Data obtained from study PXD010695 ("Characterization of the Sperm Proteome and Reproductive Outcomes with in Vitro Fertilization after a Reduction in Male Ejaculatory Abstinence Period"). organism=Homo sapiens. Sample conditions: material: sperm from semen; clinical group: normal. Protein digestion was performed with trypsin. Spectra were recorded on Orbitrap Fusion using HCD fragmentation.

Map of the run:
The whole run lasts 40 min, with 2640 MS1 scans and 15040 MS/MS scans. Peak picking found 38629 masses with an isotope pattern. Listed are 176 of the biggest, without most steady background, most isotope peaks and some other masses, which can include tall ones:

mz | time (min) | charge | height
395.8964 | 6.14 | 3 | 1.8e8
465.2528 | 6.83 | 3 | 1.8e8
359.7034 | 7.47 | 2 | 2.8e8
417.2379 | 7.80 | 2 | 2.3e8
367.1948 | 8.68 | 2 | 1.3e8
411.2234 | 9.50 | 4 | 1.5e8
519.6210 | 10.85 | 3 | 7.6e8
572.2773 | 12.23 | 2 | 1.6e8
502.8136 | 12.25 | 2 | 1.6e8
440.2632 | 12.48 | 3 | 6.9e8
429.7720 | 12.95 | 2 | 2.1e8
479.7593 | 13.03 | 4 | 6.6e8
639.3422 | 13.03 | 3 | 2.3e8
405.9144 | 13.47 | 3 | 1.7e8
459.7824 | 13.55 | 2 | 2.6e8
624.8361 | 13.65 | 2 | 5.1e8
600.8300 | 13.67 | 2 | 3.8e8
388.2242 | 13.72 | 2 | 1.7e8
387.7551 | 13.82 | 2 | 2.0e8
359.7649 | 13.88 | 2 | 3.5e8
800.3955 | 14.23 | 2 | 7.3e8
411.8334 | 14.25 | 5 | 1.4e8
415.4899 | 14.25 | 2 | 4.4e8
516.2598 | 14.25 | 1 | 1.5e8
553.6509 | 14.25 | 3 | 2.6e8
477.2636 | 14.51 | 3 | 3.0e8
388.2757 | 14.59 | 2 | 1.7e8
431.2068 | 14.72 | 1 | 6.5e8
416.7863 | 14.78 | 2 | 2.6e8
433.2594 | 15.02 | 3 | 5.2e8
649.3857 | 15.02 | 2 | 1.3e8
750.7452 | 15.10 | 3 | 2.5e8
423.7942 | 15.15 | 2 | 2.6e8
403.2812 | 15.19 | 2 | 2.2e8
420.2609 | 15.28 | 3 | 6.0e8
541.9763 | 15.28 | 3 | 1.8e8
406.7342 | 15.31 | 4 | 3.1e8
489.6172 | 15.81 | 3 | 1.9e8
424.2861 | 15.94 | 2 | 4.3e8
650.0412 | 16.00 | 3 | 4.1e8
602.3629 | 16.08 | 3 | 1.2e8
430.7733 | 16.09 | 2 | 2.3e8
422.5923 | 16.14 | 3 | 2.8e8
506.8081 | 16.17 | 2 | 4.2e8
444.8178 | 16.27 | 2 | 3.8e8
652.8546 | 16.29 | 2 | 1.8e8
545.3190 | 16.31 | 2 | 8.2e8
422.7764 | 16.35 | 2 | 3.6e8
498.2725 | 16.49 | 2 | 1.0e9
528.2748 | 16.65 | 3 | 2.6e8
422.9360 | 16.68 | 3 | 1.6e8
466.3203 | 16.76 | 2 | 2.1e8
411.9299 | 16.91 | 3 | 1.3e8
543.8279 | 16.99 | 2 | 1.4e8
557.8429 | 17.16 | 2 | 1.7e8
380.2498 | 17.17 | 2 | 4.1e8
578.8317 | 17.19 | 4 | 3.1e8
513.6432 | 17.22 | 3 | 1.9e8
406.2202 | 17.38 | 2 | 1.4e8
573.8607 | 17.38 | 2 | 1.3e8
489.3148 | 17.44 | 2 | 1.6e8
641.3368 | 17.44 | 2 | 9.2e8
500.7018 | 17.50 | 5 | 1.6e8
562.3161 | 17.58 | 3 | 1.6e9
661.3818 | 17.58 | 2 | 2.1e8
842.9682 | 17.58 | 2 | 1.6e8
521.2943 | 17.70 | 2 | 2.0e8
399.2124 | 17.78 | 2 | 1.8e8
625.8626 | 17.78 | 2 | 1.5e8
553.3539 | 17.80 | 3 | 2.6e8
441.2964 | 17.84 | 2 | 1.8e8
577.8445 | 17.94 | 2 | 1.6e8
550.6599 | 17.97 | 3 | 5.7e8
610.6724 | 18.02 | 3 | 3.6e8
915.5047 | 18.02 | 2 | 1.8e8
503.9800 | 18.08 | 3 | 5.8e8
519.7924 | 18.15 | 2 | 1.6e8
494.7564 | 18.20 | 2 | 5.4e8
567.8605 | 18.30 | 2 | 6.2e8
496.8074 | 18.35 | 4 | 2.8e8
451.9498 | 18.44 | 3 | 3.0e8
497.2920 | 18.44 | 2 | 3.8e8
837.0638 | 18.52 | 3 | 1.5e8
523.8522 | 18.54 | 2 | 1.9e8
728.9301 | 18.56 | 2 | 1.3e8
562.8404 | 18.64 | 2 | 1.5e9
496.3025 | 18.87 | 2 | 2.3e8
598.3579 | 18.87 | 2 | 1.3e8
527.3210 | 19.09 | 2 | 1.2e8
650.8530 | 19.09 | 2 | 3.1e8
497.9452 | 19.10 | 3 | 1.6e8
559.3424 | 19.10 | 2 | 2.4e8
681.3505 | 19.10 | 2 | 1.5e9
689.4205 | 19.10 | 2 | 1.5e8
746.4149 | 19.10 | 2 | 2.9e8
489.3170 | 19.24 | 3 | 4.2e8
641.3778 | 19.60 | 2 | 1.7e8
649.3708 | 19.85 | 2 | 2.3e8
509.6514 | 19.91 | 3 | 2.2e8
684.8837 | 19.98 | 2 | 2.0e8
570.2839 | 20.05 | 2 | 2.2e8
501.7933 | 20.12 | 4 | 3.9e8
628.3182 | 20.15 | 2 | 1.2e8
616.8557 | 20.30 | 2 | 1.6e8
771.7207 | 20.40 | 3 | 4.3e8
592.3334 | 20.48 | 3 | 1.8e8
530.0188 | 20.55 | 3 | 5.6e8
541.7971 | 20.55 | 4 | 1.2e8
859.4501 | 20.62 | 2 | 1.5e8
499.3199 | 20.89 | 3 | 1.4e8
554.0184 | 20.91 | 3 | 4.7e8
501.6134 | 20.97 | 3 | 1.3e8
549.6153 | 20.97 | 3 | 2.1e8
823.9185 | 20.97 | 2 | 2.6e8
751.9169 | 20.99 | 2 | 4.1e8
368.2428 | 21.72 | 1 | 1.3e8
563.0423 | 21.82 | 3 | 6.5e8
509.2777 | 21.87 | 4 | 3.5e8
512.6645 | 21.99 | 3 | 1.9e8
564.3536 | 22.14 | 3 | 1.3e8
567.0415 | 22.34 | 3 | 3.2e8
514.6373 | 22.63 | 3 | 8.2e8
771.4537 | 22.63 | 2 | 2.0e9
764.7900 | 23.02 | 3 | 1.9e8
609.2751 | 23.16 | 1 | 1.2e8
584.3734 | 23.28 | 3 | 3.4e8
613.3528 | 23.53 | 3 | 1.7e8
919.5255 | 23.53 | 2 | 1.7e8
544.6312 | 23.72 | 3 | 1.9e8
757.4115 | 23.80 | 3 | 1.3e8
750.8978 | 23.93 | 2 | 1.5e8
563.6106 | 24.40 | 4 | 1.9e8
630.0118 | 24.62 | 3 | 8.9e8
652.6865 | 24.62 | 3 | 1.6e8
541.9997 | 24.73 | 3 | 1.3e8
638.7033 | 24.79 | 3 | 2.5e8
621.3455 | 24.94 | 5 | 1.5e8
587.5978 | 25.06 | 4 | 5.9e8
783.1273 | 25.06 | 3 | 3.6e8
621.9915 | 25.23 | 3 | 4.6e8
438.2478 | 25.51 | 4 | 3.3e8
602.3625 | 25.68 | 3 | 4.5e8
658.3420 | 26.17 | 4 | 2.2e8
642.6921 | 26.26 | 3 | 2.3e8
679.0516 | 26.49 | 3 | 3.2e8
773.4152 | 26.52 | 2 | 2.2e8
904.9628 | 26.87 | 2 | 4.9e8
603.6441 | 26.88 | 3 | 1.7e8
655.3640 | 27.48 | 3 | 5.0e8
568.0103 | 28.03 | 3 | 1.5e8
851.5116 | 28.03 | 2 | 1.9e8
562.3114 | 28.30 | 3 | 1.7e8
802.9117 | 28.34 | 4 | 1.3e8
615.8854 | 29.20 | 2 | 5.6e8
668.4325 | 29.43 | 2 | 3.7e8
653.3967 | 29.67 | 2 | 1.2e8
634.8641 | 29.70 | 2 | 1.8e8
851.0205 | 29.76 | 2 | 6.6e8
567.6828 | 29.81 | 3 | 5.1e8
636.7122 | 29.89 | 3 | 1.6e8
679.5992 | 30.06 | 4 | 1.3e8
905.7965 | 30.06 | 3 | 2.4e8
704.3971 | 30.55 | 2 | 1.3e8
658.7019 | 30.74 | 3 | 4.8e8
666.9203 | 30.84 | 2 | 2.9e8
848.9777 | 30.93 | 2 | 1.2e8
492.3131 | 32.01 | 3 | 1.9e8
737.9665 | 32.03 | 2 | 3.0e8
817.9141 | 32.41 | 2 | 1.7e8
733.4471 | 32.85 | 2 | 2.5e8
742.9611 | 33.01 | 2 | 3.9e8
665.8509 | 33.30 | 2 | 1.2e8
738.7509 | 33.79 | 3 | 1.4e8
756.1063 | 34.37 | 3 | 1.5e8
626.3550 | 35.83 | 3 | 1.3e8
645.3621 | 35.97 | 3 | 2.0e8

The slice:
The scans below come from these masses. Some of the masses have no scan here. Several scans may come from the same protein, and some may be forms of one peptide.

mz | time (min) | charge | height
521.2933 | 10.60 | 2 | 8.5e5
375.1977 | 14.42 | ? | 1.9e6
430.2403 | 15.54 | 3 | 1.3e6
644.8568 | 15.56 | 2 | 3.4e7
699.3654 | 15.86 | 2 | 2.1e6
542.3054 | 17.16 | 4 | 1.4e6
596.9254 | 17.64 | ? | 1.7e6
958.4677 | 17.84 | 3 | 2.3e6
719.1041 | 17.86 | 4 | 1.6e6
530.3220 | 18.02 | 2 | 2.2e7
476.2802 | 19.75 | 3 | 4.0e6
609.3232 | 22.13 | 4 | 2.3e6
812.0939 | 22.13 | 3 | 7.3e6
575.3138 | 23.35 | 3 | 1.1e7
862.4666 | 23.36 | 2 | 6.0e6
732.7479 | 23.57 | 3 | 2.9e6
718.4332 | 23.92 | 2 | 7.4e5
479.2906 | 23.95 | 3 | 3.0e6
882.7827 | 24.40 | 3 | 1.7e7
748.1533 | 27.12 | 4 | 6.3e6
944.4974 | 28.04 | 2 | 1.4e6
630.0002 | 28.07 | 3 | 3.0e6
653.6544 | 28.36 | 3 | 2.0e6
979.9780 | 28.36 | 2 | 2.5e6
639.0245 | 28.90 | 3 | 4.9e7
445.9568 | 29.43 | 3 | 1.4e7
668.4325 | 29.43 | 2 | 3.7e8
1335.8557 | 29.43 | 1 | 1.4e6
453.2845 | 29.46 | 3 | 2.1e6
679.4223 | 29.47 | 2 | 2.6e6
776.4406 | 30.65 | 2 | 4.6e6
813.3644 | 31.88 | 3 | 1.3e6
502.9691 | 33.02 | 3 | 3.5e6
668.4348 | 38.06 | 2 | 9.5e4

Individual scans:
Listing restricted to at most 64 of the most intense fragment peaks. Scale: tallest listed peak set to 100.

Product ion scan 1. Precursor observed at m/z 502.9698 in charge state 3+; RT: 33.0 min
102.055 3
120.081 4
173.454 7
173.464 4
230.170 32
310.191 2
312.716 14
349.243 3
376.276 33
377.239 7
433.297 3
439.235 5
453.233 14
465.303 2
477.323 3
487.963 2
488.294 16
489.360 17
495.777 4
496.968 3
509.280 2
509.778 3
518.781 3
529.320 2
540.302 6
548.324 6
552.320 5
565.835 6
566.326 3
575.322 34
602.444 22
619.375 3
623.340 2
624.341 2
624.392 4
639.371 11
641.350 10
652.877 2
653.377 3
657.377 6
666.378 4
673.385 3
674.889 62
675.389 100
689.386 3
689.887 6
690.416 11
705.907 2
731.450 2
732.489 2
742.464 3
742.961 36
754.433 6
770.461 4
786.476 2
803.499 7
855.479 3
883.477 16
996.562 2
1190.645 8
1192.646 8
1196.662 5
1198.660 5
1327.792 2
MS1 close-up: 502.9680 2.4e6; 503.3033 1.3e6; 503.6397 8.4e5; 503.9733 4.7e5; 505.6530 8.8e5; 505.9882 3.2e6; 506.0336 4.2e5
Hits:
1. [TMT6plex]-FNQANTILK[TMT6plex] (0.55)
Source protein: Death effector domain-containing protein (DEDD, O75618), if the peptide is right
Identified fragments:
- 120.081: Imm-F
- 230.170: intact tag
- 349.243: a1
- 376.276: y1
- 377.239: b1
- 489.360: y2
- 496.968: p-H2O^3
- 565.835: y8^2
- 602.444: y3

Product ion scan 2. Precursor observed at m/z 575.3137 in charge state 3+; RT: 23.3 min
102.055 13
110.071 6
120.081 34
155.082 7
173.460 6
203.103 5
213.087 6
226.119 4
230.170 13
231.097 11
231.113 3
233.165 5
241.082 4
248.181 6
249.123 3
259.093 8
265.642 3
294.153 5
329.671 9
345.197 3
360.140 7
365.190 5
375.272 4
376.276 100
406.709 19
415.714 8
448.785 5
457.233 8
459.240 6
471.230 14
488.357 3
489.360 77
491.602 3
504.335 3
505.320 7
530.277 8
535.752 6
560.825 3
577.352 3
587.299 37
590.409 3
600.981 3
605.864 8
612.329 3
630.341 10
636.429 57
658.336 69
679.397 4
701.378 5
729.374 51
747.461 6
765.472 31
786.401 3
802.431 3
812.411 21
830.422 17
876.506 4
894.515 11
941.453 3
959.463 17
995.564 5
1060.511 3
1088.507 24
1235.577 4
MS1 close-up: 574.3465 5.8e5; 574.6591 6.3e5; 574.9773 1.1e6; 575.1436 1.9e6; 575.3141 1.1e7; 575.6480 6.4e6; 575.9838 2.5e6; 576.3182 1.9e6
Hits:
1. [TMT6plex]-DNAGAATEEFIK[TMT6plex] (0.99)
Source protein: Fructose-bisphosphate aldolase C (ALDOC, P09972)
Identified fragments:
- 102.055: Imm-E
- 120.081: Imm-F
- 203.103: internal TE-CO
- 213.087: internal TE-H2O
- 230.170: intact tag
- 231.097: internal TE
- 241.082: internal EE-H2O
- 259.093: internal EE
- 345.197: b1
- 360.140: internal TEE
- 376.276: y1
- 459.240: b2
- 489.360: y2
- 530.277: b3
- 587.299: b4
- 630.341: a5
- 636.429: y3
- 658.336: b5
- 701.378: a6
- 729.374: b6
- 747.461: y4-H2O
- 765.472: y4
- 802.431: a7
- 812.411: b7-H2O
- 830.422: b7
- 876.506: y5-H2O
- 894.515: y5
- 941.453: b8-H2O
- 959.463: b8
- 995.564: y6
- 1060.511: a9
- 1088.507: b9
- 1235.577: b10

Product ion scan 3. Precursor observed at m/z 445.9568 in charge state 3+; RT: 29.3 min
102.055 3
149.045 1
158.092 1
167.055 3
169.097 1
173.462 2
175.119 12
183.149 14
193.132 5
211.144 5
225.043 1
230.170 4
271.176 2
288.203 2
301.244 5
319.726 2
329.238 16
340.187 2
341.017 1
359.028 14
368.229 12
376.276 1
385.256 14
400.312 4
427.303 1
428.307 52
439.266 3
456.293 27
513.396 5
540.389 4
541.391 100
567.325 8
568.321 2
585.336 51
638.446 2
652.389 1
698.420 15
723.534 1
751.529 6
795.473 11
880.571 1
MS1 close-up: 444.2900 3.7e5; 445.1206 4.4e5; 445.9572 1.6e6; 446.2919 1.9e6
Hits:
1. [TMT6plex]-VVLPIEAPIR (0.99)
Source protein: Cytochrome c oxidase subunit 2 (MT-CO2, P00403)
Identified fragments:
- 102.055: Imm-E
- 158.092: y1-NH3
- 169.097: internal AP
- 175.119: y1
- 183.149: internal LP-CO
- 193.132: y3^2
- 211.144: internal LP
- 230.170: intact tag
- 271.176: y2-NH3
- 288.203: y2
- 301.244: a1
- 329.238: b1
- 340.187: internal PIE
- 368.229: y3-NH3
- 385.256: y3
- 400.312: a2
- 428.307: b2
- 439.266: y4-NH3
- 456.293: y4
- 513.396: a3
- 541.391: b3
- 567.325: y5-H2O
- 585.336: y5
- 638.446: b4
- 698.420: y6
- 723.534: a5
- 751.529: b5
- 795.473: y7
- 880.571: b6

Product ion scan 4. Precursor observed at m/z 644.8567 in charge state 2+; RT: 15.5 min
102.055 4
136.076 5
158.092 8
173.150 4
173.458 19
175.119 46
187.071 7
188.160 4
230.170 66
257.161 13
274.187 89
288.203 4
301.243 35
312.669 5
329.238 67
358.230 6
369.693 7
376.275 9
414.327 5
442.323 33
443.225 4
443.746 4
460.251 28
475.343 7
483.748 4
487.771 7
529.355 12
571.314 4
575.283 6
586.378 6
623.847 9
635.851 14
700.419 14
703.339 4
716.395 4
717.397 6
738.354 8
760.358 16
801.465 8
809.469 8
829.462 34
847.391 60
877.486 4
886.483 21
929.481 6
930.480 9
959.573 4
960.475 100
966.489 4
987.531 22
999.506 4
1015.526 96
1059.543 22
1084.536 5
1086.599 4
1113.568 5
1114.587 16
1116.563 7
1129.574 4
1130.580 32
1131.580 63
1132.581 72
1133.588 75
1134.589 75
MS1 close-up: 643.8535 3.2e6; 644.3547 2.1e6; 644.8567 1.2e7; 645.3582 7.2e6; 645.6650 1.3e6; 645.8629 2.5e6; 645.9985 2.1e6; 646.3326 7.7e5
Hits:
1. [TMT6plex]-VISGGGEGEVR (0.99)
Source protein: Cilia- and flagella-associated protein 52 (CFAP52, Q8N1V2)
Identified fragments:
- 102.055: Imm-E
- 158.092: y1-NH3
- 175.119: y1
- 187.071: internal GE
- 230.170: intact tag
- 257.161: y2-NH3
- 274.187: y2
- 301.243: a1
- 329.238: b1
- 414.327: a2
- 442.323: b2
- 443.225: y4-NH3
- 460.251: y4
- 529.355: b3
- 586.378: b4
- 635.851: p-H2O^2
- 700.419: b6
- 703.339: y7
- 760.358: y8
- 801.465: a7
- 829.462: b7
- 847.391: y9
- 886.483: b8
- 960.475: y10
- 987.531: a9
- 1015.526: b9
- 1086.599: a10
- 1114.587: b10

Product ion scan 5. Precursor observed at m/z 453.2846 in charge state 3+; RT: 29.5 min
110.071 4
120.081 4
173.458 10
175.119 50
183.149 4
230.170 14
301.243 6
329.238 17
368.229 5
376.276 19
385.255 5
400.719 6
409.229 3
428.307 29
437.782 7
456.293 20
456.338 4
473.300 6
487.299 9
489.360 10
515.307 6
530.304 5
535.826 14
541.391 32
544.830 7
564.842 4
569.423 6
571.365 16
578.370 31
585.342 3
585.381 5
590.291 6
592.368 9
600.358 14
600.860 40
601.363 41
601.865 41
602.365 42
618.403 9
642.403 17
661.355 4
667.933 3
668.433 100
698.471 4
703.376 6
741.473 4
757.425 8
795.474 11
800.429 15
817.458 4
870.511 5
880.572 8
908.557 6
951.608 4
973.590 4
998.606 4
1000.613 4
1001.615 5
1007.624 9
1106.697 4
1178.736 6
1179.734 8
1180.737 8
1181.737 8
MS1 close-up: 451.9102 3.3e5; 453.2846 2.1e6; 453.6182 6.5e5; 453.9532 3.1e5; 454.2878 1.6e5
Relative to scan 3, this peptide measures about 21.98 Da heavier. Shared peaks include scan 3's b1, b2, b3, y1, y3 and y4. Shifted by that mass: that scan's y7 to 817.458.
Hits:
1. [TMT6plex]-VVLPIEAPIR plus a sodium ion in place of a proton (+21.982 Da), site not determined (0.90)
Source protein: Cytochrome c oxidase subunit 2 (MT-CO2, P00403)
Identified fragments:
- 175.119: y1
- 230.170: intact tag
- 301.243: a1
- 329.238: b1
- 368.229: y3-NH3
- 385.255: y3
- 400.719: y7-NH3^2
- 409.229: y7^2
- 428.307: b2
- 456.293: y4
- 515.307: y9^2
- 541.391: b3
- 590.291: y5-NH3
- 703.376: y6-NH3
- 800.429: y7-NH3
- 817.458: y7
- 973.590: b7

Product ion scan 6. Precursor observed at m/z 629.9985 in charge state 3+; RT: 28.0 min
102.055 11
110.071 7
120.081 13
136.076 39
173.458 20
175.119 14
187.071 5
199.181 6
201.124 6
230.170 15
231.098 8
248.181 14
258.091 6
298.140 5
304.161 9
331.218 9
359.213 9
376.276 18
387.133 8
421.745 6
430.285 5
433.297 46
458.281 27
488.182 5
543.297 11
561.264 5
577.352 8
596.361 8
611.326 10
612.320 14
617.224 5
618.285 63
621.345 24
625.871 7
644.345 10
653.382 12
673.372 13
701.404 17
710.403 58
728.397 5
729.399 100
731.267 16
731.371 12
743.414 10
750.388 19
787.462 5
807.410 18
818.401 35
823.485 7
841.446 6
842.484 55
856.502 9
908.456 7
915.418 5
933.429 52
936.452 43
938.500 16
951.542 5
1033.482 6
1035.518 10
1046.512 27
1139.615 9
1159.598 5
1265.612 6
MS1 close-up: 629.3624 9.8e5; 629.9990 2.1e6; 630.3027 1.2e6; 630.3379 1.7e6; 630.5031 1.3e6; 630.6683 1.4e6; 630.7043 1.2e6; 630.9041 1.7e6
Hits:
1. [TMT6plex]-TPDSVIIDSLGQEER (0.99)
Source protein: Isoform 3 of Phospholipid-transporting ATPase IA (ATP8A1, Q9Y2Q0-3) (or a close relative)
Identified fragments:
- 102.055: Imm-E
- 175.119: y1
- 230.170: intact tag
- 304.161: y2
- 331.218: b1
- 543.297: b3
- 561.264: y4
- 612.320: b4-H2O
- 618.285: y5
- 701.404: a5
- 729.399: b5
- 731.371: y6
- 818.401: y7
- 842.484: b6
- 915.418: y8-H2O
- 933.429: y8
- 1046.512: y9
- 1139.615: b9-H2O
- 1159.598: y10

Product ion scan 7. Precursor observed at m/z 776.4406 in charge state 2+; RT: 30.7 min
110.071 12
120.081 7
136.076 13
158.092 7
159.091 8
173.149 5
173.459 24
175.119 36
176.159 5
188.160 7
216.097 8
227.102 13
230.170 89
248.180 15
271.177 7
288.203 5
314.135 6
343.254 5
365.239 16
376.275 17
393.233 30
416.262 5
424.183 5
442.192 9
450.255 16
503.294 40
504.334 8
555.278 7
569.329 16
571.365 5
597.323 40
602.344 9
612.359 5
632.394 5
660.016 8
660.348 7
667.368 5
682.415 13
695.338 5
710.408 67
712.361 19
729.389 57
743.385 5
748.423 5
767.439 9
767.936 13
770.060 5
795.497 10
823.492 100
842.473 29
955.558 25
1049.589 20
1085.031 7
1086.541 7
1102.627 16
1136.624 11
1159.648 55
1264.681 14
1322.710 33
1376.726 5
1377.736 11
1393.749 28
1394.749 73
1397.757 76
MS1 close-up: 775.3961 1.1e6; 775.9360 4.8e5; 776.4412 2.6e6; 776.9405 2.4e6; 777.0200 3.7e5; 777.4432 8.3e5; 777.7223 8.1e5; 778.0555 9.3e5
Hits:
1. [TMT6plex]-YGFLLPESQIR (0.99)
Source protein: Carboxypeptidase B (CPB1, P15086)
Identified fragments:
- 120.081: Imm-F
- 136.076: Imm-Y
- 158.092: y1-NH3
- 175.119: y1
- 216.097: internal SQ
- 227.102: internal PE
- 230.170: intact tag
- 271.177: y2-NH3
- 288.203: y2
- 314.135: internal PES
- 365.239: a1
- 393.233: b1
- 416.262: y3
- 442.192: internal PESQ
- 450.255: b2
- 503.294: y4
- 555.278: internal PESQI
- 569.329: a3
- 597.323: b3
- 682.415: a4
- 710.408: b4
- 712.361: y6-NH3
- 729.389: y6
- 767.439: p-H2O^2
- 767.936: p-H2O^2 isotope
- 795.497: a5
- 823.492: b5
- 842.473: y7
- 955.558: y8
- 1049.589: b7
- 1102.627: y9
- 1136.624: b8
- 1159.648: y10
- 1264.681: b9

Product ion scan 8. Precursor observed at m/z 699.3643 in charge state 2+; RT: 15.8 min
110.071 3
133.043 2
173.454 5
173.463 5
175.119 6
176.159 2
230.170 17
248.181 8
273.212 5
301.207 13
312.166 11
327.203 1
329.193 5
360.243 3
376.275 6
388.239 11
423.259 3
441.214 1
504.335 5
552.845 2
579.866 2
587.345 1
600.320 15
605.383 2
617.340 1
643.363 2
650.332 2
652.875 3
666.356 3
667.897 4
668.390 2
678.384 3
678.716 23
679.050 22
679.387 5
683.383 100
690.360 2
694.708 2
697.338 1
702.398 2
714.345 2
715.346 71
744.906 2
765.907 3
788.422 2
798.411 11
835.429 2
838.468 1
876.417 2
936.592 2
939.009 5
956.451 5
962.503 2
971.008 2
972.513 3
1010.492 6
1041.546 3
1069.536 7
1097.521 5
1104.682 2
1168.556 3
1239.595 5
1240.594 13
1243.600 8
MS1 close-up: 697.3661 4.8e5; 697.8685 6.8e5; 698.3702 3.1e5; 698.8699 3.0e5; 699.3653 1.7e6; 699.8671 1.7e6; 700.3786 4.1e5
Hits:
1. [TMT6plex]-ASPDDPSGLPGR (0.99)
Source protein: Protein mono-ADP-ribosyltransferase PARP10 (PARP10, Q53GL7)
Identified fragments:
- 175.119: y1
- 230.170: intact tag
- 273.212: a1
- 301.207: b1
- 312.166: y3-NH3
- 329.193: y3
- 360.243: a2
- 388.239: b2
- 600.320: b4
- 666.356: y7-NH3
- 683.383: y7
- 690.360: p-H2O^2
- 697.338: b5-H2O
- 715.346: b5
- 798.411: y8
- 956.451: b8
- 1010.492: y10
- 1041.546: a9
- 1069.536: b9
- 1097.521: y11

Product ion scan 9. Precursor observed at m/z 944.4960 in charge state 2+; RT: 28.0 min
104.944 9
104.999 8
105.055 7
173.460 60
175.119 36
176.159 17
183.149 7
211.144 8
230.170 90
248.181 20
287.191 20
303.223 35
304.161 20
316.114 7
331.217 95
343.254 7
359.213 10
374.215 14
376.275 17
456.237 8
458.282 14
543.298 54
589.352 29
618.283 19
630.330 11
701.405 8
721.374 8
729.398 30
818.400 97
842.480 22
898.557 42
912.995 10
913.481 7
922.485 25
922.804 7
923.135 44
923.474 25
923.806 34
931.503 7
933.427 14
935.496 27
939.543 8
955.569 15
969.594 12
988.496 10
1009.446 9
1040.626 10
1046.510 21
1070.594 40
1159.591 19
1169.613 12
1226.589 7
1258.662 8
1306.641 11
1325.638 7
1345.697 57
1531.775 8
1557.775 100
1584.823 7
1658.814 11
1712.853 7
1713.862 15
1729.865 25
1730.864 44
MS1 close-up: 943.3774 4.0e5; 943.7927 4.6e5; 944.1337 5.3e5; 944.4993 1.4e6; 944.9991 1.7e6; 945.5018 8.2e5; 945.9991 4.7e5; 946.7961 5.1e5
The same neutral mass as scan 6, at another charge and at about the same time. Recurring here: scan 6's b6, y1, y2, y5, y7, y8, y9 and y10.
Hits:
1. [TMT6plex]-TPDSVIIDSLGQEER (0.99)
Source protein: Isoform 3 of Phospholipid-transporting ATPase IA (ATP8A1, Q9Y2Q0-3) (or a close relative)
Identified fragments:
- 175.119: y1
- 230.170: intact tag
- 303.223: a1
- 304.161: y2
- 331.217: b1
- 543.298: b3
- 618.283: y5
- 630.330: b4
- 701.405: a5
- 729.398: b5
- 818.400: y7
- 842.480: b6
- 933.427: y8
- 935.496: p-H2O^2
- 955.569: b7
- 1046.510: y9
- 1070.594: b8
- 1159.591: y10
- 1258.662: y11
- 1345.697: y12
- 1557.775: y14
- 1584.823: b13
- 1713.862: b14
Looks chimeric with: [TMT6plex]-EFQSPLILDEDQAR [z=2] - y3 374.215, b4 721.374, b6 931.503, y10 1169.613, y13 1531.775

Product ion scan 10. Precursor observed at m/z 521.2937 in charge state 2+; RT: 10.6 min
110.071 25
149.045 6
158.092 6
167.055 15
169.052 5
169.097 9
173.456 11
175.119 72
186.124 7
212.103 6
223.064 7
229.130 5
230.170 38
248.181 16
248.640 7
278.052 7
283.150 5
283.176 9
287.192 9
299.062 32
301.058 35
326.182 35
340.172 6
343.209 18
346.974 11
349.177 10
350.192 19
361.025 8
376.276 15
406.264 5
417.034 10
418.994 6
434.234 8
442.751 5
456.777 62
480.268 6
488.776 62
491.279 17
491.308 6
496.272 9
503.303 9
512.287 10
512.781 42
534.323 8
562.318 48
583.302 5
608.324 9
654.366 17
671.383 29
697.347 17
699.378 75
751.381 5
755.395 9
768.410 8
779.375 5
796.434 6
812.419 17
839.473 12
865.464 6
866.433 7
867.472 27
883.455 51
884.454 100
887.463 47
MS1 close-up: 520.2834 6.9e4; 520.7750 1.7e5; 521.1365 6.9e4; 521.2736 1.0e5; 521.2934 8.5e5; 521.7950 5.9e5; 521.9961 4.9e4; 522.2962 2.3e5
Hits:
1. [TMT6plex]-GFGAHPAR (0.99)
Source protein: Protein mono-ADP-ribosyltransferase PARP10 (PARP10, Q53GL7)
Identified fragments:
- 110.071: Imm-H
- 158.092: y1-NH3
- 175.119: y1
- 229.130: y2-NH3
- 230.170: intact tag
- 287.192: b1
- 326.182: y3-NH3
- 343.209: y3
- 350.192: b5^2
- 406.264: a2
- 434.234: b7^2
- 480.268: y4
- 491.279: b3
- 512.287: p-H2O^2
- 512.781: p-NH3^2
- 534.323: a4
- 562.318: b4
- 608.324: y6
- 671.383: a5
- 699.378: b5
- 755.395: y7
- 796.434: b6
- 839.473: a7
- 867.472: b7
Looks chimeric with: [TMT6plex]-EHSNPNYDK[TMT6plex] [z=3] - y1 376.276, b2 496.272, b3 583.302, y3 654.366, b4 697.347, y4 768.410, y5 865.464

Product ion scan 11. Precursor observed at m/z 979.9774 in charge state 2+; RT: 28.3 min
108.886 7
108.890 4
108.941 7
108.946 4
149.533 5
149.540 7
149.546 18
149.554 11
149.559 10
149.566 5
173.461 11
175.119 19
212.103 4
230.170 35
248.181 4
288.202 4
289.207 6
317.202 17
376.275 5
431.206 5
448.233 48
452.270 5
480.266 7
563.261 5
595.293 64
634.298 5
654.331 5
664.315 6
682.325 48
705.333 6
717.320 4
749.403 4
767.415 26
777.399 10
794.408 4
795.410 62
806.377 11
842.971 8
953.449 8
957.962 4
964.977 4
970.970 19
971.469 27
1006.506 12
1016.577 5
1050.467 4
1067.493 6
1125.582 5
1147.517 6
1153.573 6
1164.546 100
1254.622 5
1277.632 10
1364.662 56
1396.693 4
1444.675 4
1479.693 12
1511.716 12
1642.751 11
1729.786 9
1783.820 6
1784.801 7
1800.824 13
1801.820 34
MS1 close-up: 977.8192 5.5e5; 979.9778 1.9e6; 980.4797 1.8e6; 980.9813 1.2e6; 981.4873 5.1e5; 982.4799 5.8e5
Hits:
1. [TMT6plex]-SYDSLPNFTAADC[Carbamidomethyl]LR (0.99)
Source protein: Protein FAM91A1 (FAM91A1, Q658Y4)
Identified fragments:
- 175.119: y1
- 212.103: internal PN
- 230.170: intact tag
- 288.202: y2
- 289.207: a1
- 317.202: b1
- 431.206: y3-NH3
- 448.233: y3
- 452.270: a2
- 480.266: b2
- 563.261: y4
- 595.293: b3
- 634.298: y5
- 654.331: a4
- 664.315: b4-H2O
- 682.325: b4
- 705.333: y6
- 767.415: a5
- 777.399: b5-H2O
- 795.410: b5
- 806.377: y7
- 953.449: y8
- 970.970: p-H2O^2
- 971.469: p-NH3^2
- 1006.506: b7
- 1050.467: y9-NH3
- 1067.493: y9
- 1125.582: a8
- 1147.517: y10-NH3
- 1153.573: b8
- 1164.546: y10
- 1254.622: b9
- 1277.632: y11
- 1364.662: y12
- 1396.693: b11
- 1479.693: y13
- 1511.716: b12
- 1642.751: y14

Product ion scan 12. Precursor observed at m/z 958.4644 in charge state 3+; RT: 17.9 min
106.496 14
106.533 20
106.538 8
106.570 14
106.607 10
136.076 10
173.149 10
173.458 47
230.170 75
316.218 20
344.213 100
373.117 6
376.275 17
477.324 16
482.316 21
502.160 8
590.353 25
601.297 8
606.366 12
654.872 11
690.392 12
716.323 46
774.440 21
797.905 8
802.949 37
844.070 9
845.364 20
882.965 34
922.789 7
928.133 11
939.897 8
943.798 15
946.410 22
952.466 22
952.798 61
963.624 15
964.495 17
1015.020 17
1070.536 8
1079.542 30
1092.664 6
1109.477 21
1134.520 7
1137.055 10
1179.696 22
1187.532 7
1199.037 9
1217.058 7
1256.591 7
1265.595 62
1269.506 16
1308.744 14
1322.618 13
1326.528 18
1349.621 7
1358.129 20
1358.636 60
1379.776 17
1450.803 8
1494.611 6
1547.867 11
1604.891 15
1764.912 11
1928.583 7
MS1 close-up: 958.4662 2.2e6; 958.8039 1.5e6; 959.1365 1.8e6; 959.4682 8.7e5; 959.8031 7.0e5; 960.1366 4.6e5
Hits:
1. [TMT6plex]-NPC[Carbamidomethyl]DETYC[Carbamidomethyl]GPAAESEK[TMT6plex]ETK[TMT6plex] (0.99)
Source protein: Carboxypeptidase B (CPB1, P15086)
Identified fragments:
- 136.076: Imm-Y
- 230.170: intact tag
- 316.218: a1
- 344.213: b1
- 373.117: internal PC[Carbamidomethyl]D
- 376.275: y1
- 477.324: y2
- 482.316: y4^2
- 502.160: internal PC[Carbamidomethyl]DE
- 590.353: y6^2
- 601.297: b3
- 606.366: y3
- 654.872: y7^2
- 690.392: y8^2
- 716.323: b4
- 774.440: y10^2
- 802.949: y11^2
- 844.070: y18^3
- 845.364: b5
- 882.965: y12^2
- 946.410: b6
- 952.466: p-H2O^3
- 952.798: p-NH3^3
- 963.624: y4
- 964.495: y13^2
- 1015.020: y14^2
- 1070.536: y15-H2O^2
- 1079.542: y15^2
- 1092.664: y5
- 1109.477: b7
- 1134.520: b16^2
- 1137.055: y16^2
- 1179.696: y6
- 1199.037: b17^2
- 1217.058: y17^2
- 1256.591: y18-H2O^2
- 1265.595: y18^2
- 1269.506: b8
- 1308.744: y7
- 1326.528: b9
- 1379.776: y8
- 1450.803: y9
- 1494.611: b11
- 1547.867: y10
- 1604.891: y11
- 1764.912: y12

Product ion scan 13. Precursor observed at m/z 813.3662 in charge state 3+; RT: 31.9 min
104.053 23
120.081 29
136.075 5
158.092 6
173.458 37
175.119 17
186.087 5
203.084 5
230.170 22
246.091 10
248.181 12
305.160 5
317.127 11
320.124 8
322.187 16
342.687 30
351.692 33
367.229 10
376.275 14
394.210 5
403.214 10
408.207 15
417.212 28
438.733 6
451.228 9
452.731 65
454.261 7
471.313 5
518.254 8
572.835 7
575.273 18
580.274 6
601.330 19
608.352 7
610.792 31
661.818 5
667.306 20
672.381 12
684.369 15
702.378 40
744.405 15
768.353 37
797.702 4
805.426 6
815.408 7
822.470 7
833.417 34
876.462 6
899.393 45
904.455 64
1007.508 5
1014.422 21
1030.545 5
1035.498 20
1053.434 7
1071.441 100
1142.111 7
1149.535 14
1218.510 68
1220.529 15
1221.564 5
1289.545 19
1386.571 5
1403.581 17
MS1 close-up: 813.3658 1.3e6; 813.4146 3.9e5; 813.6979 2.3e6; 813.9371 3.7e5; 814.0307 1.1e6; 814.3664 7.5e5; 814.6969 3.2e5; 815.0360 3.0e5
Hits:
1. [TMT6plex]-HSFTMAMNAFGDMTSEEFR (0.99)
Source protein: Procathepsin L (CTSL, P07711)
Identified fragments:
- 104.053: Imm-M
- 120.081: Imm-F
- 158.092: y1-NH3
- 175.119: y1
- 186.087: internal NA
- 203.084: internal MA
- 230.170: intact tag
- 246.091: internal MN
- 305.160: y2-NH3
- 317.127: internal AMN
- 320.124: internal FGD
- 322.187: y2
- 342.687: b4-H2O^2
- 351.692: b4^2
- 367.229: b1
- 408.207: b5-H2O^2
- 417.212: b5^2
- 451.228: y3
- 452.731: b6^2
- 454.261: b2
- 518.254: b7^2
- 575.273: b8^2
- 580.274: y4
- 601.330: b3
- 610.792: b9^2
- 667.306: y5
- 684.369: b4-H2O
- 702.378: b4
- 768.353: y6
- 805.426: a5
- 815.408: b5-H2O
- 833.417: b5
- 876.462: a6
- 899.393: y7
- 904.455: b6
- 1014.422: y8
- 1035.498: b7
- 1053.434: y9-H2O
- 1071.441: y9
- 1149.535: b8
- 1218.510: y10
- 1289.545: y11
- 1386.571: y12-NH3
- 1403.581: y12

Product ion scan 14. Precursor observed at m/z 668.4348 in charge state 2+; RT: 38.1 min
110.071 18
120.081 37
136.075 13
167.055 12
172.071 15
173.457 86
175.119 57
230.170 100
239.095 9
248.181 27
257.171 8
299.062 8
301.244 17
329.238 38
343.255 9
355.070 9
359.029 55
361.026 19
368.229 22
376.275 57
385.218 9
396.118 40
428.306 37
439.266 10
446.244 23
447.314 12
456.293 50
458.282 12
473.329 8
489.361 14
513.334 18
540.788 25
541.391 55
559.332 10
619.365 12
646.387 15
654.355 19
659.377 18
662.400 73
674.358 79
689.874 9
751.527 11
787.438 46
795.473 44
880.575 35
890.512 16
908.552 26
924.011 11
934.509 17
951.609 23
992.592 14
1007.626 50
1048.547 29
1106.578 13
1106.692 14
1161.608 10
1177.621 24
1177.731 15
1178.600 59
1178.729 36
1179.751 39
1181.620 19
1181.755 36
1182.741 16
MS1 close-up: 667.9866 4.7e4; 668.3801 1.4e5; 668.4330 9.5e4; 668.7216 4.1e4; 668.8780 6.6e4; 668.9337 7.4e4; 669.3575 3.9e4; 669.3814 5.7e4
The same neutral mass as scan 3, at another charge, but 9 min later. Recurring here: scan 3's b1, b2, b3, b5, b6, y1, y4 and y7.
Hits:
1. [TMT6plex]-VVLPIEAPIR (0.99)
Source protein: Cytochrome c oxidase subunit 2 (MT-CO2, P00403)
Identified fragments:
- 175.119: y1
- 230.170: intact tag
- 301.244: a1
- 329.238: b1
- 368.229: y3-NH3
- 428.306: b2
- 439.266: y4-NH3
- 456.293: y4
- 541.391: b3
- 751.527: b5
- 795.473: y7
- 880.575: b6
- 908.552: y8
- 951.609: b7
- 1007.626: y9

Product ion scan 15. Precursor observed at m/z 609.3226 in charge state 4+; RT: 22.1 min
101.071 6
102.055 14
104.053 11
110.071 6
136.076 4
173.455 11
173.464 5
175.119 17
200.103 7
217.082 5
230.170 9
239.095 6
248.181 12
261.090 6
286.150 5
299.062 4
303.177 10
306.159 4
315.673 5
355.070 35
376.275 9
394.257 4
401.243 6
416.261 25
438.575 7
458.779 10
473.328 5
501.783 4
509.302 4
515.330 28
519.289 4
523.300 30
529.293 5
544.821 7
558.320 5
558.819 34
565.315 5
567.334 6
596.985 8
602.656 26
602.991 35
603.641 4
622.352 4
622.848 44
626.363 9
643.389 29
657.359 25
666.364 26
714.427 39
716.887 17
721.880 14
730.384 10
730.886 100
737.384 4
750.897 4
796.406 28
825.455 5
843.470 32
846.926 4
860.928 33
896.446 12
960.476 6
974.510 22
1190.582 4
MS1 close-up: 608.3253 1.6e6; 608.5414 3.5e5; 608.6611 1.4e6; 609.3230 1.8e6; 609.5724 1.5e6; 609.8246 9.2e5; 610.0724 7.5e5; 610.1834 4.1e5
Hits:
1. [TMT6plex]-AEK[TMT6plex]EEAQSEMEAQVLQR (0.99)
Source protein: Outer dynein arm-docking complex subunit 1 (ODAD1, Q96M63)
Identified fragments:
- 101.071: Imm-Q
- 102.055: Imm-E
- 104.053: Imm-M
- 175.119: y1
- 200.103: internal AQ
- 217.082: internal SE
- 230.170: intact tag
- 261.090: internal EM
- 286.150: y2-NH3
- 303.177: y2
- 394.257: b3^2
- 416.261: y3
- 458.779: b4^2
- 515.330: y4
- 523.300: b5^2
- 558.819: b6^2
- 622.848: b7^2
- 626.363: y5-NH3
- 643.389: y5
- 657.359: b8-H2O^2
- 666.364: b8^2
- 714.427: y6
- 721.880: b9-H2O^2
- 730.886: b9^2
- 796.406: b10^2
- 825.455: y7-H2O
- 843.470: y7
- 860.928: b11^2
- 896.446: b12^2
- 960.476: b13^2
- 974.510: y8
- 1190.582: y10

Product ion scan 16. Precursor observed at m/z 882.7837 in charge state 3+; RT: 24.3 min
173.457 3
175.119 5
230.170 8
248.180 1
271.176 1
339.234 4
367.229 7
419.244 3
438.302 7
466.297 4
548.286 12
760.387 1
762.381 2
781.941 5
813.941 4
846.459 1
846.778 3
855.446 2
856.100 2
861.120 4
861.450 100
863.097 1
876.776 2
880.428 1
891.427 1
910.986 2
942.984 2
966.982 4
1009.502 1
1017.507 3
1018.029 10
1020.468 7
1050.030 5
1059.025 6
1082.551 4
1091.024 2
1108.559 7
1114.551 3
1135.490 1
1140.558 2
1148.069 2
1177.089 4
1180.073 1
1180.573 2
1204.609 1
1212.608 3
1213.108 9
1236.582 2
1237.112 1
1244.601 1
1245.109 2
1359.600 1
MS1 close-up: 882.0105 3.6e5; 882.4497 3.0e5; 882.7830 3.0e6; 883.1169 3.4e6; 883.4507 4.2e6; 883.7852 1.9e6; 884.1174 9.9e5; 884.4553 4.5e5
Hits: unknown

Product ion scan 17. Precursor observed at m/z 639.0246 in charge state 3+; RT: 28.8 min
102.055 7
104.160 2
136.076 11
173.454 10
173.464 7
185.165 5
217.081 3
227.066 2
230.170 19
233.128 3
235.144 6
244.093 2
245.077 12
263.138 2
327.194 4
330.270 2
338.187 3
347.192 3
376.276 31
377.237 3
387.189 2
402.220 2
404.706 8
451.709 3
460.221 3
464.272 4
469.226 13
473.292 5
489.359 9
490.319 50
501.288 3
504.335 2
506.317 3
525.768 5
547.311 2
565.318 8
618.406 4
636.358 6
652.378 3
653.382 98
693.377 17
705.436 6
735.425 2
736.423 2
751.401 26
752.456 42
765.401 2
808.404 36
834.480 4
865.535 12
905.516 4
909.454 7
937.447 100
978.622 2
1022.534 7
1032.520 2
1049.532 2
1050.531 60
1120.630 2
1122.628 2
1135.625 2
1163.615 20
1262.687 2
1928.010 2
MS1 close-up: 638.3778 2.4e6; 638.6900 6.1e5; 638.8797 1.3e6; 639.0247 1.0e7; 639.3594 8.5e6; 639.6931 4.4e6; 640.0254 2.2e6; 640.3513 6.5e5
Hits: none found

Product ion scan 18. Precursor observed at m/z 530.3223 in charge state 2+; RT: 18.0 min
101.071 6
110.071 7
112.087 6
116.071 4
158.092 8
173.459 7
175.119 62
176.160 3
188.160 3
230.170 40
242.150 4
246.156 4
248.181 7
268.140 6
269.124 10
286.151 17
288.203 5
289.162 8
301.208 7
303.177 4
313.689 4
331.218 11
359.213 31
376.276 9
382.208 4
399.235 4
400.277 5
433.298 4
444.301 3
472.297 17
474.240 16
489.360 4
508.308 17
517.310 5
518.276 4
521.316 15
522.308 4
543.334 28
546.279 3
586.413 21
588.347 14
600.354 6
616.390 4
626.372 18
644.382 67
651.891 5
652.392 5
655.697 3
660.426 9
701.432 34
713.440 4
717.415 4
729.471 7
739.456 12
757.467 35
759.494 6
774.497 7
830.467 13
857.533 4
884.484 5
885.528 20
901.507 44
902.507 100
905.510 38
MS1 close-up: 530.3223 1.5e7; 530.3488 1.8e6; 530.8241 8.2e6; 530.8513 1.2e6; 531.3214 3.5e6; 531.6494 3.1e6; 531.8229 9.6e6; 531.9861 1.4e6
Hits:
1. [TMT6plex]-ELATLQR (0.99)
Source protein: Ras GTPase-activating-like protein IQGAP1 (IQGAP1, P46940)
Identified fragments:
- 101.071: Imm-Q
- 112.087: Imm-R-NH3
- 158.092: y1-NH3
- 175.119: y1
- 230.170: intact tag
- 242.150: internal LQ
- 286.151: y2-NH3
- 303.177: y2
- 331.218: a1
- 359.213: b1
- 399.235: y3-NH3
- 444.301: a2
- 472.297: b2
- 517.310: y4
- 521.316: p-H2O^2
- 543.334: b3
- 588.347: y5
- 616.390: a4
- 626.372: b4-H2O
- 644.382: b4
- 701.432: y6
- 729.471: a5
- 739.456: b5-H2O
- 757.467: b5
- 857.533: a6
- 885.528: b6

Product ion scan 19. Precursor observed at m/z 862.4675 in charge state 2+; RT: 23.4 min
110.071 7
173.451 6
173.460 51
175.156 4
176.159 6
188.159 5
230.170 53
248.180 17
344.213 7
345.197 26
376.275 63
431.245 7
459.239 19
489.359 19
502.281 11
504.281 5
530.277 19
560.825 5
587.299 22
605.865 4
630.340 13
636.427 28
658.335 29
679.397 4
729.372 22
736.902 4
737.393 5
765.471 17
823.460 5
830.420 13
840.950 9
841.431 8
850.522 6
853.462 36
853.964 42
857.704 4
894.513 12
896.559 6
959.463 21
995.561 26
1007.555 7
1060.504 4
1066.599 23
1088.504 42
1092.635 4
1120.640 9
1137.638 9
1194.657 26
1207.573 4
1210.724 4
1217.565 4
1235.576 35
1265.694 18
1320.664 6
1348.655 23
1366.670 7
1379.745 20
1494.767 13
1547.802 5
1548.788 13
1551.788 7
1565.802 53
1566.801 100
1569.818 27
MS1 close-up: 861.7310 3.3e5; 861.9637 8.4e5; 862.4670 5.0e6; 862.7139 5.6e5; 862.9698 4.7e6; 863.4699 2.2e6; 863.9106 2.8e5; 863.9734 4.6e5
The same neutral mass as scan 2, at another charge and at about the same time. The peaks in common include scan 2's b9, b10, y1, y2, y3, y4, y5 and y6.
Hits:
1. [TMT6plex]-DNAGAATEEFIK[TMT6plex] (0.99)
Source protein: Fructose-bisphosphate aldolase C (ALDOC, P09972)
Identified fragments:
- 230.170: intact tag
- 345.197: b1
- 376.275: y1
- 431.245: a2
- 459.239: b2
- 489.359: y2
- 502.281: a3
- 530.277: b3
- 587.299: b4
- 630.340: a5
- 636.427: y3
- 658.335: b5
- 729.372: b6
- 765.471: y4
- 830.420: b7
- 853.462: p-H2O^2
- 853.964: p-H2O^2 isotope
- 894.513: y5
- 959.463: b8
- 995.561: y6
- 1060.504: a9
- 1066.599: y7
- 1088.504: b9
- 1137.638: y8
- 1194.657: y9
- 1207.573: a10
- 1217.565: b10-H2O
- 1235.576: b10
- 1265.694: y10
- 1320.664: a11
- 1348.655: b11
- 1379.745: y11

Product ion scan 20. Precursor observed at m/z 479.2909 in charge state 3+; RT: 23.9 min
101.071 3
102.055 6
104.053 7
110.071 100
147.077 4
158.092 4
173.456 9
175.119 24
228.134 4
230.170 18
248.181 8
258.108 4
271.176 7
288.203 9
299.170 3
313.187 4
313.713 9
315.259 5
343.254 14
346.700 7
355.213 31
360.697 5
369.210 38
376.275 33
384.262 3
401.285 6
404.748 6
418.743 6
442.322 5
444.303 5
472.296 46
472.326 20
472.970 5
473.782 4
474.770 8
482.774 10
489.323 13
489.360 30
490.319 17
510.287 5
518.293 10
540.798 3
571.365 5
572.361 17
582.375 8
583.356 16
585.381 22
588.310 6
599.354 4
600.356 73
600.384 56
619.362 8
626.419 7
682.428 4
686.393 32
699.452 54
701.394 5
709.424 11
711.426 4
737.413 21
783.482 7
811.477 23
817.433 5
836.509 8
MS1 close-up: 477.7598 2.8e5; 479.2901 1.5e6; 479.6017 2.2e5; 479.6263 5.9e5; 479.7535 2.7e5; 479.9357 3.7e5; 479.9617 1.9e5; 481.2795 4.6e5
Hits:
1. [TMT6plex]-LEQHVQALLR (0.99)
Source protein: Protein mono-ADP-ribosyltransferase PARP10 (PARP10, Q53GL7)
Identified fragments:
- 101.071: Imm-Q
- 102.055: Imm-E
- 110.071: Imm-H
- 158.092: y1-NH3
- 175.119: y1
- 228.134: internal VQ
- 230.170: intact tag
- 258.108: internal EQ
- 271.176: y2-NH3
- 288.203: y2
- 299.170: internal VQA
- 313.187: internal QAL
- 315.259: a1
- 343.254: b1
- 360.697: b4-NH3^2
- 369.210: b4^2
- 384.262: y3-NH3
- 401.285: y3
- 418.743: b5^2
- 444.303: a2
- 472.296: b2
- 472.326: y4
- 482.774: b6^2
- 518.293: b7^2
- 572.361: a3
- 583.356: y5-NH3
- 600.356: b3
- 600.384: y5
- 682.428: y6-NH3
- 699.452: y6
- 709.424: a4
- 737.413: b4
- 836.509: y7
Looks chimeric with: [TMT6plex]-LVEDMENK[TMT6plex] [z=3] - y1 376.275, b2 442.322, y2 490.319, b3 571.365, y3 619.362, b4 686.393, b5 817.433

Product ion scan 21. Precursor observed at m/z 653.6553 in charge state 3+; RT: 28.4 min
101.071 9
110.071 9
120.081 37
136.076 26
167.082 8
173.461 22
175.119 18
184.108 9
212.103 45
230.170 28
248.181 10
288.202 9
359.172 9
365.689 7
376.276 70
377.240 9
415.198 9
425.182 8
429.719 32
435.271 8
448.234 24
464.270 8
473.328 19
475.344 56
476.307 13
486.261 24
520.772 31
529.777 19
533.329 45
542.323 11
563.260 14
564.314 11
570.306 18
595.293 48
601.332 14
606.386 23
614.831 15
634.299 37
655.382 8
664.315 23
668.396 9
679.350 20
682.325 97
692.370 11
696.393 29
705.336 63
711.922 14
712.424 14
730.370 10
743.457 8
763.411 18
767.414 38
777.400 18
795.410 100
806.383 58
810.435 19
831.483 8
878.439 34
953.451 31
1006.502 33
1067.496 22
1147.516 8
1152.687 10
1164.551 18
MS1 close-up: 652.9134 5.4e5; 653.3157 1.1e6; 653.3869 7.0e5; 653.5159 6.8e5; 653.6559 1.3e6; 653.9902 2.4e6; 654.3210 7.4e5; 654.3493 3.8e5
Same neutral mass as scan 11, in a different charge state and at about the same time. Recurring here: scan 11's y3, y4, y5, y6, y7, y8, y9 and y10.
Hits:
1. [TMT6plex]-SYDSLPNFTAADC[Carbamidomethyl]LR (0.99)
Source protein: Protein FAM91A1 (FAM91A1, Q658Y4)
Identified fragments:
- 120.081: Imm-F
- 136.076: Imm-Y
- 175.119: y1
- 184.108: internal PN-CO
- 212.103: internal PN
- 230.170: intact tag
- 288.202: y2
- 359.172: internal PNF
- 448.234: y3
- 563.260: y4
- 595.293: b3
- 634.299: y5
- 664.315: b4-H2O
- 682.325: b4
- 705.336: y6
- 767.414: a5
- 777.400: b5-H2O
- 795.410: b5
- 806.383: y7
- 953.451: y8
- 1006.502: b7
- 1067.496: y9
- 1147.516: y10-NH3
- 1164.551: y10

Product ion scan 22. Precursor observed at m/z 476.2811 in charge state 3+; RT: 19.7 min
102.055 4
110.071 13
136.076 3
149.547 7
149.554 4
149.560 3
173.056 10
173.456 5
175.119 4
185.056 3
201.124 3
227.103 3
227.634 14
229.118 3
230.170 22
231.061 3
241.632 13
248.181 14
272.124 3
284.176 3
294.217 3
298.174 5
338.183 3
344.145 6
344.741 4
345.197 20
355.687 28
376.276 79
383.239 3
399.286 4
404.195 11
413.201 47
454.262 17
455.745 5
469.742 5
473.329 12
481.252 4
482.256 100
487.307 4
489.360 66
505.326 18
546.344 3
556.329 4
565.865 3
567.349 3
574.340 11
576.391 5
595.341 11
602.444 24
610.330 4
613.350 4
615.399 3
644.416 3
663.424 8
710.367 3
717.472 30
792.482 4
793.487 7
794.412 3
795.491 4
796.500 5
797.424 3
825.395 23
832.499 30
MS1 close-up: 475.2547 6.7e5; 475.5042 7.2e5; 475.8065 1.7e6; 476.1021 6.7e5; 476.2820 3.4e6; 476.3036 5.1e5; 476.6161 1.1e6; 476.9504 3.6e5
Hits:
1. [TMT6plex]-DHIN[Deamidated]DIIK[TMT6plex] (0.99)
Source protein: Ras GTPase-activating-like protein IQGAP1 (IQGAP1, P46940)
Identified fragments:
- 110.071: Imm-H
- 201.124: internal IN[Deamidated]-CO
- 229.118: internal IN[Deamidated]
- 230.170: intact tag
- 231.061: internal N[Deamidated]D
- 241.632: b2^2
- 298.174: b3^2
- 344.145: internal IN[Deamidated]D
- 345.197: b1
- 355.687: b4^2
- 376.276: y1
- 404.195: b5-H2O^2
- 413.201: b5^2
- 454.262: a2
- 469.742: b6^2
- 482.256: b2
- 489.360: y2
- 567.349: a3
- 595.341: b3
- 602.444: y3
- 710.367: b4
- 717.472: y4
- 825.395: b5
- 832.499: y5

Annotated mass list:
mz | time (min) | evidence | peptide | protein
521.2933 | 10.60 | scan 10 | [TMT6plex]-GFGAHPAR | PARP10
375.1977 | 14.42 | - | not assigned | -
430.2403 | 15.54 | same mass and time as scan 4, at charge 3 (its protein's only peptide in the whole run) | [TMT6plex]-VISGGGEGEVR | CFAP52 (rests on one peptide)
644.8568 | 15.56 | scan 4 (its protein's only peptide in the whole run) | [TMT6plex]-VISGGGEGEVR | CFAP52 (rests on one peptide)
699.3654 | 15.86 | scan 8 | [TMT6plex]-ASPDDPSGLPGR | PARP10
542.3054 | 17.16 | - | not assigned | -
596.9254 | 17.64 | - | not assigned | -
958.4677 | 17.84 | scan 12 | [TMT6plex]-NPC[Carbamidomethyl]DETYC[Carbamidomethyl]GPAAESEK[TMT6plex]ETK[TMT6plex] | CPB1
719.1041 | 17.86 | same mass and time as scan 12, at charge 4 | [TMT6plex]-NPC[Carbamidomethyl]DETYC[Carbamidomethyl]GPAAESEK[TMT6plex]ETK[TMT6plex] | CPB1
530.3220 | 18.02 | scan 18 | [TMT6plex]-ELATLQR | IQGAP1
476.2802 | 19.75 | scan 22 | [TMT6plex]-DHIN[Deamidated]DIIK[TMT6plex] | IQGAP1
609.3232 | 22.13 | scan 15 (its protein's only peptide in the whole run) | [TMT6plex]-AEK[TMT6plex]EEAQSEMEAQVLQR | ODAD1 (rests on one peptide)
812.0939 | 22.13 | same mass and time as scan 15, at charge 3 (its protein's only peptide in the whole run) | [TMT6plex]-AEK[TMT6plex]EEAQSEMEAQVLQR | ODAD1 (rests on one peptide)
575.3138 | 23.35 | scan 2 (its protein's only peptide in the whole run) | [TMT6plex]-DNAGAATEEFIK[TMT6plex] | ALDOC (rests on one peptide)
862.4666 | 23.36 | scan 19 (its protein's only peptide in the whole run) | [TMT6plex]-DNAGAATEEFIK[TMT6plex] | ALDOC (rests on one peptide)
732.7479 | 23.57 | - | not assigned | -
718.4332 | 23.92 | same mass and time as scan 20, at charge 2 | [TMT6plex]-LEQHVQALLR | PARP10
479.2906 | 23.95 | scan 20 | [TMT6plex]-LEQHVQALLR | PARP10
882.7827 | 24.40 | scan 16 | not assigned | -
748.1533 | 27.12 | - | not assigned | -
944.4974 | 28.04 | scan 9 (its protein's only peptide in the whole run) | [TMT6plex]-TPDSVIIDSLGQEER | ATP8A1 (or a close relative) (rests on one peptide)
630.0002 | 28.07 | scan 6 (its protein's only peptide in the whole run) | [TMT6plex]-TPDSVIIDSLGQEER | ATP8A1 (or a close relative) (rests on one peptide)
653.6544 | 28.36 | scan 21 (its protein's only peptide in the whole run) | [TMT6plex]-SYDSLPNFTAADC[Carbamidomethyl]LR | FAM91A1 (rests on one peptide)
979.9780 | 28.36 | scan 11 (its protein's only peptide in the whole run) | [TMT6plex]-SYDSLPNFTAADC[Carbamidomethyl]LR | FAM91A1 (rests on one peptide)
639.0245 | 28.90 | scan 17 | not assigned | -
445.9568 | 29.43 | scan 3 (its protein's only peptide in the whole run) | [TMT6plex]-VVLPIEAPIR | MT-CO2 (rests on one peptide)
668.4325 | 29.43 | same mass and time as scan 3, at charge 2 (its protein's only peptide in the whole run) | [TMT6plex]-VVLPIEAPIR | MT-CO2 (rests on one peptide)
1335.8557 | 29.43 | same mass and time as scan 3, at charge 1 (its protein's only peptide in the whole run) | [TMT6plex]-VVLPIEAPIR | MT-CO2 (rests on one peptide)
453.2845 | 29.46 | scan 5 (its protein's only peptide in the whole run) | [TMT6plex]-VVLPIEAPIR with a sodium ion in place of a proton (+21.982 Da); the site is not settled | MT-CO2 (rests on one peptide)
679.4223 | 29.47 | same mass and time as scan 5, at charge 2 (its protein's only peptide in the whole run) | [TMT6plex]-VVLPIEAPIR plus a sodium ion in place of a proton (+21.982 Da), site not determined | MT-CO2 (rests on one peptide)
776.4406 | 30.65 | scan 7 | [TMT6plex]-YGFLLPESQIR | CPB1
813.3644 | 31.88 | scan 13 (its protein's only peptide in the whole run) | [TMT6plex]-HSFTMAMNAFGDMTSEEFR | CTSL (rests on one peptide)
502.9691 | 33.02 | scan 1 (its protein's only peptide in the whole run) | [TMT6plex]-FNQANTILK[TMT6plex] (uncertain) | DEDD, if the peptide is right (rests on one peptide)
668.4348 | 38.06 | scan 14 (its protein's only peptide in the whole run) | [TMT6plex]-VVLPIEAPIR | MT-CO2 (rests on one peptide)

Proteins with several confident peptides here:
- Scans 7 and 12: 2 peptides of Carboxypeptidase B (CPB1, P15086). These scans cover residues 266-284 and 385-395 of its 417 residues.
- Scans 8, 10 and 20: 3 peptides of Protein mono-ADP-ribosyltransferase PARP10 (PARP10, Q53GL7). These scans cover residues 105-114, 773-780 and 1010-1021 of its 1025 residues.
- Scans 18 and 22: 2 peptides of Ras GTPase-activating-like protein IQGAP1 (IQGAP1, P46940). These scans cover residues 432-438 and 834-841 of its 1657 residues.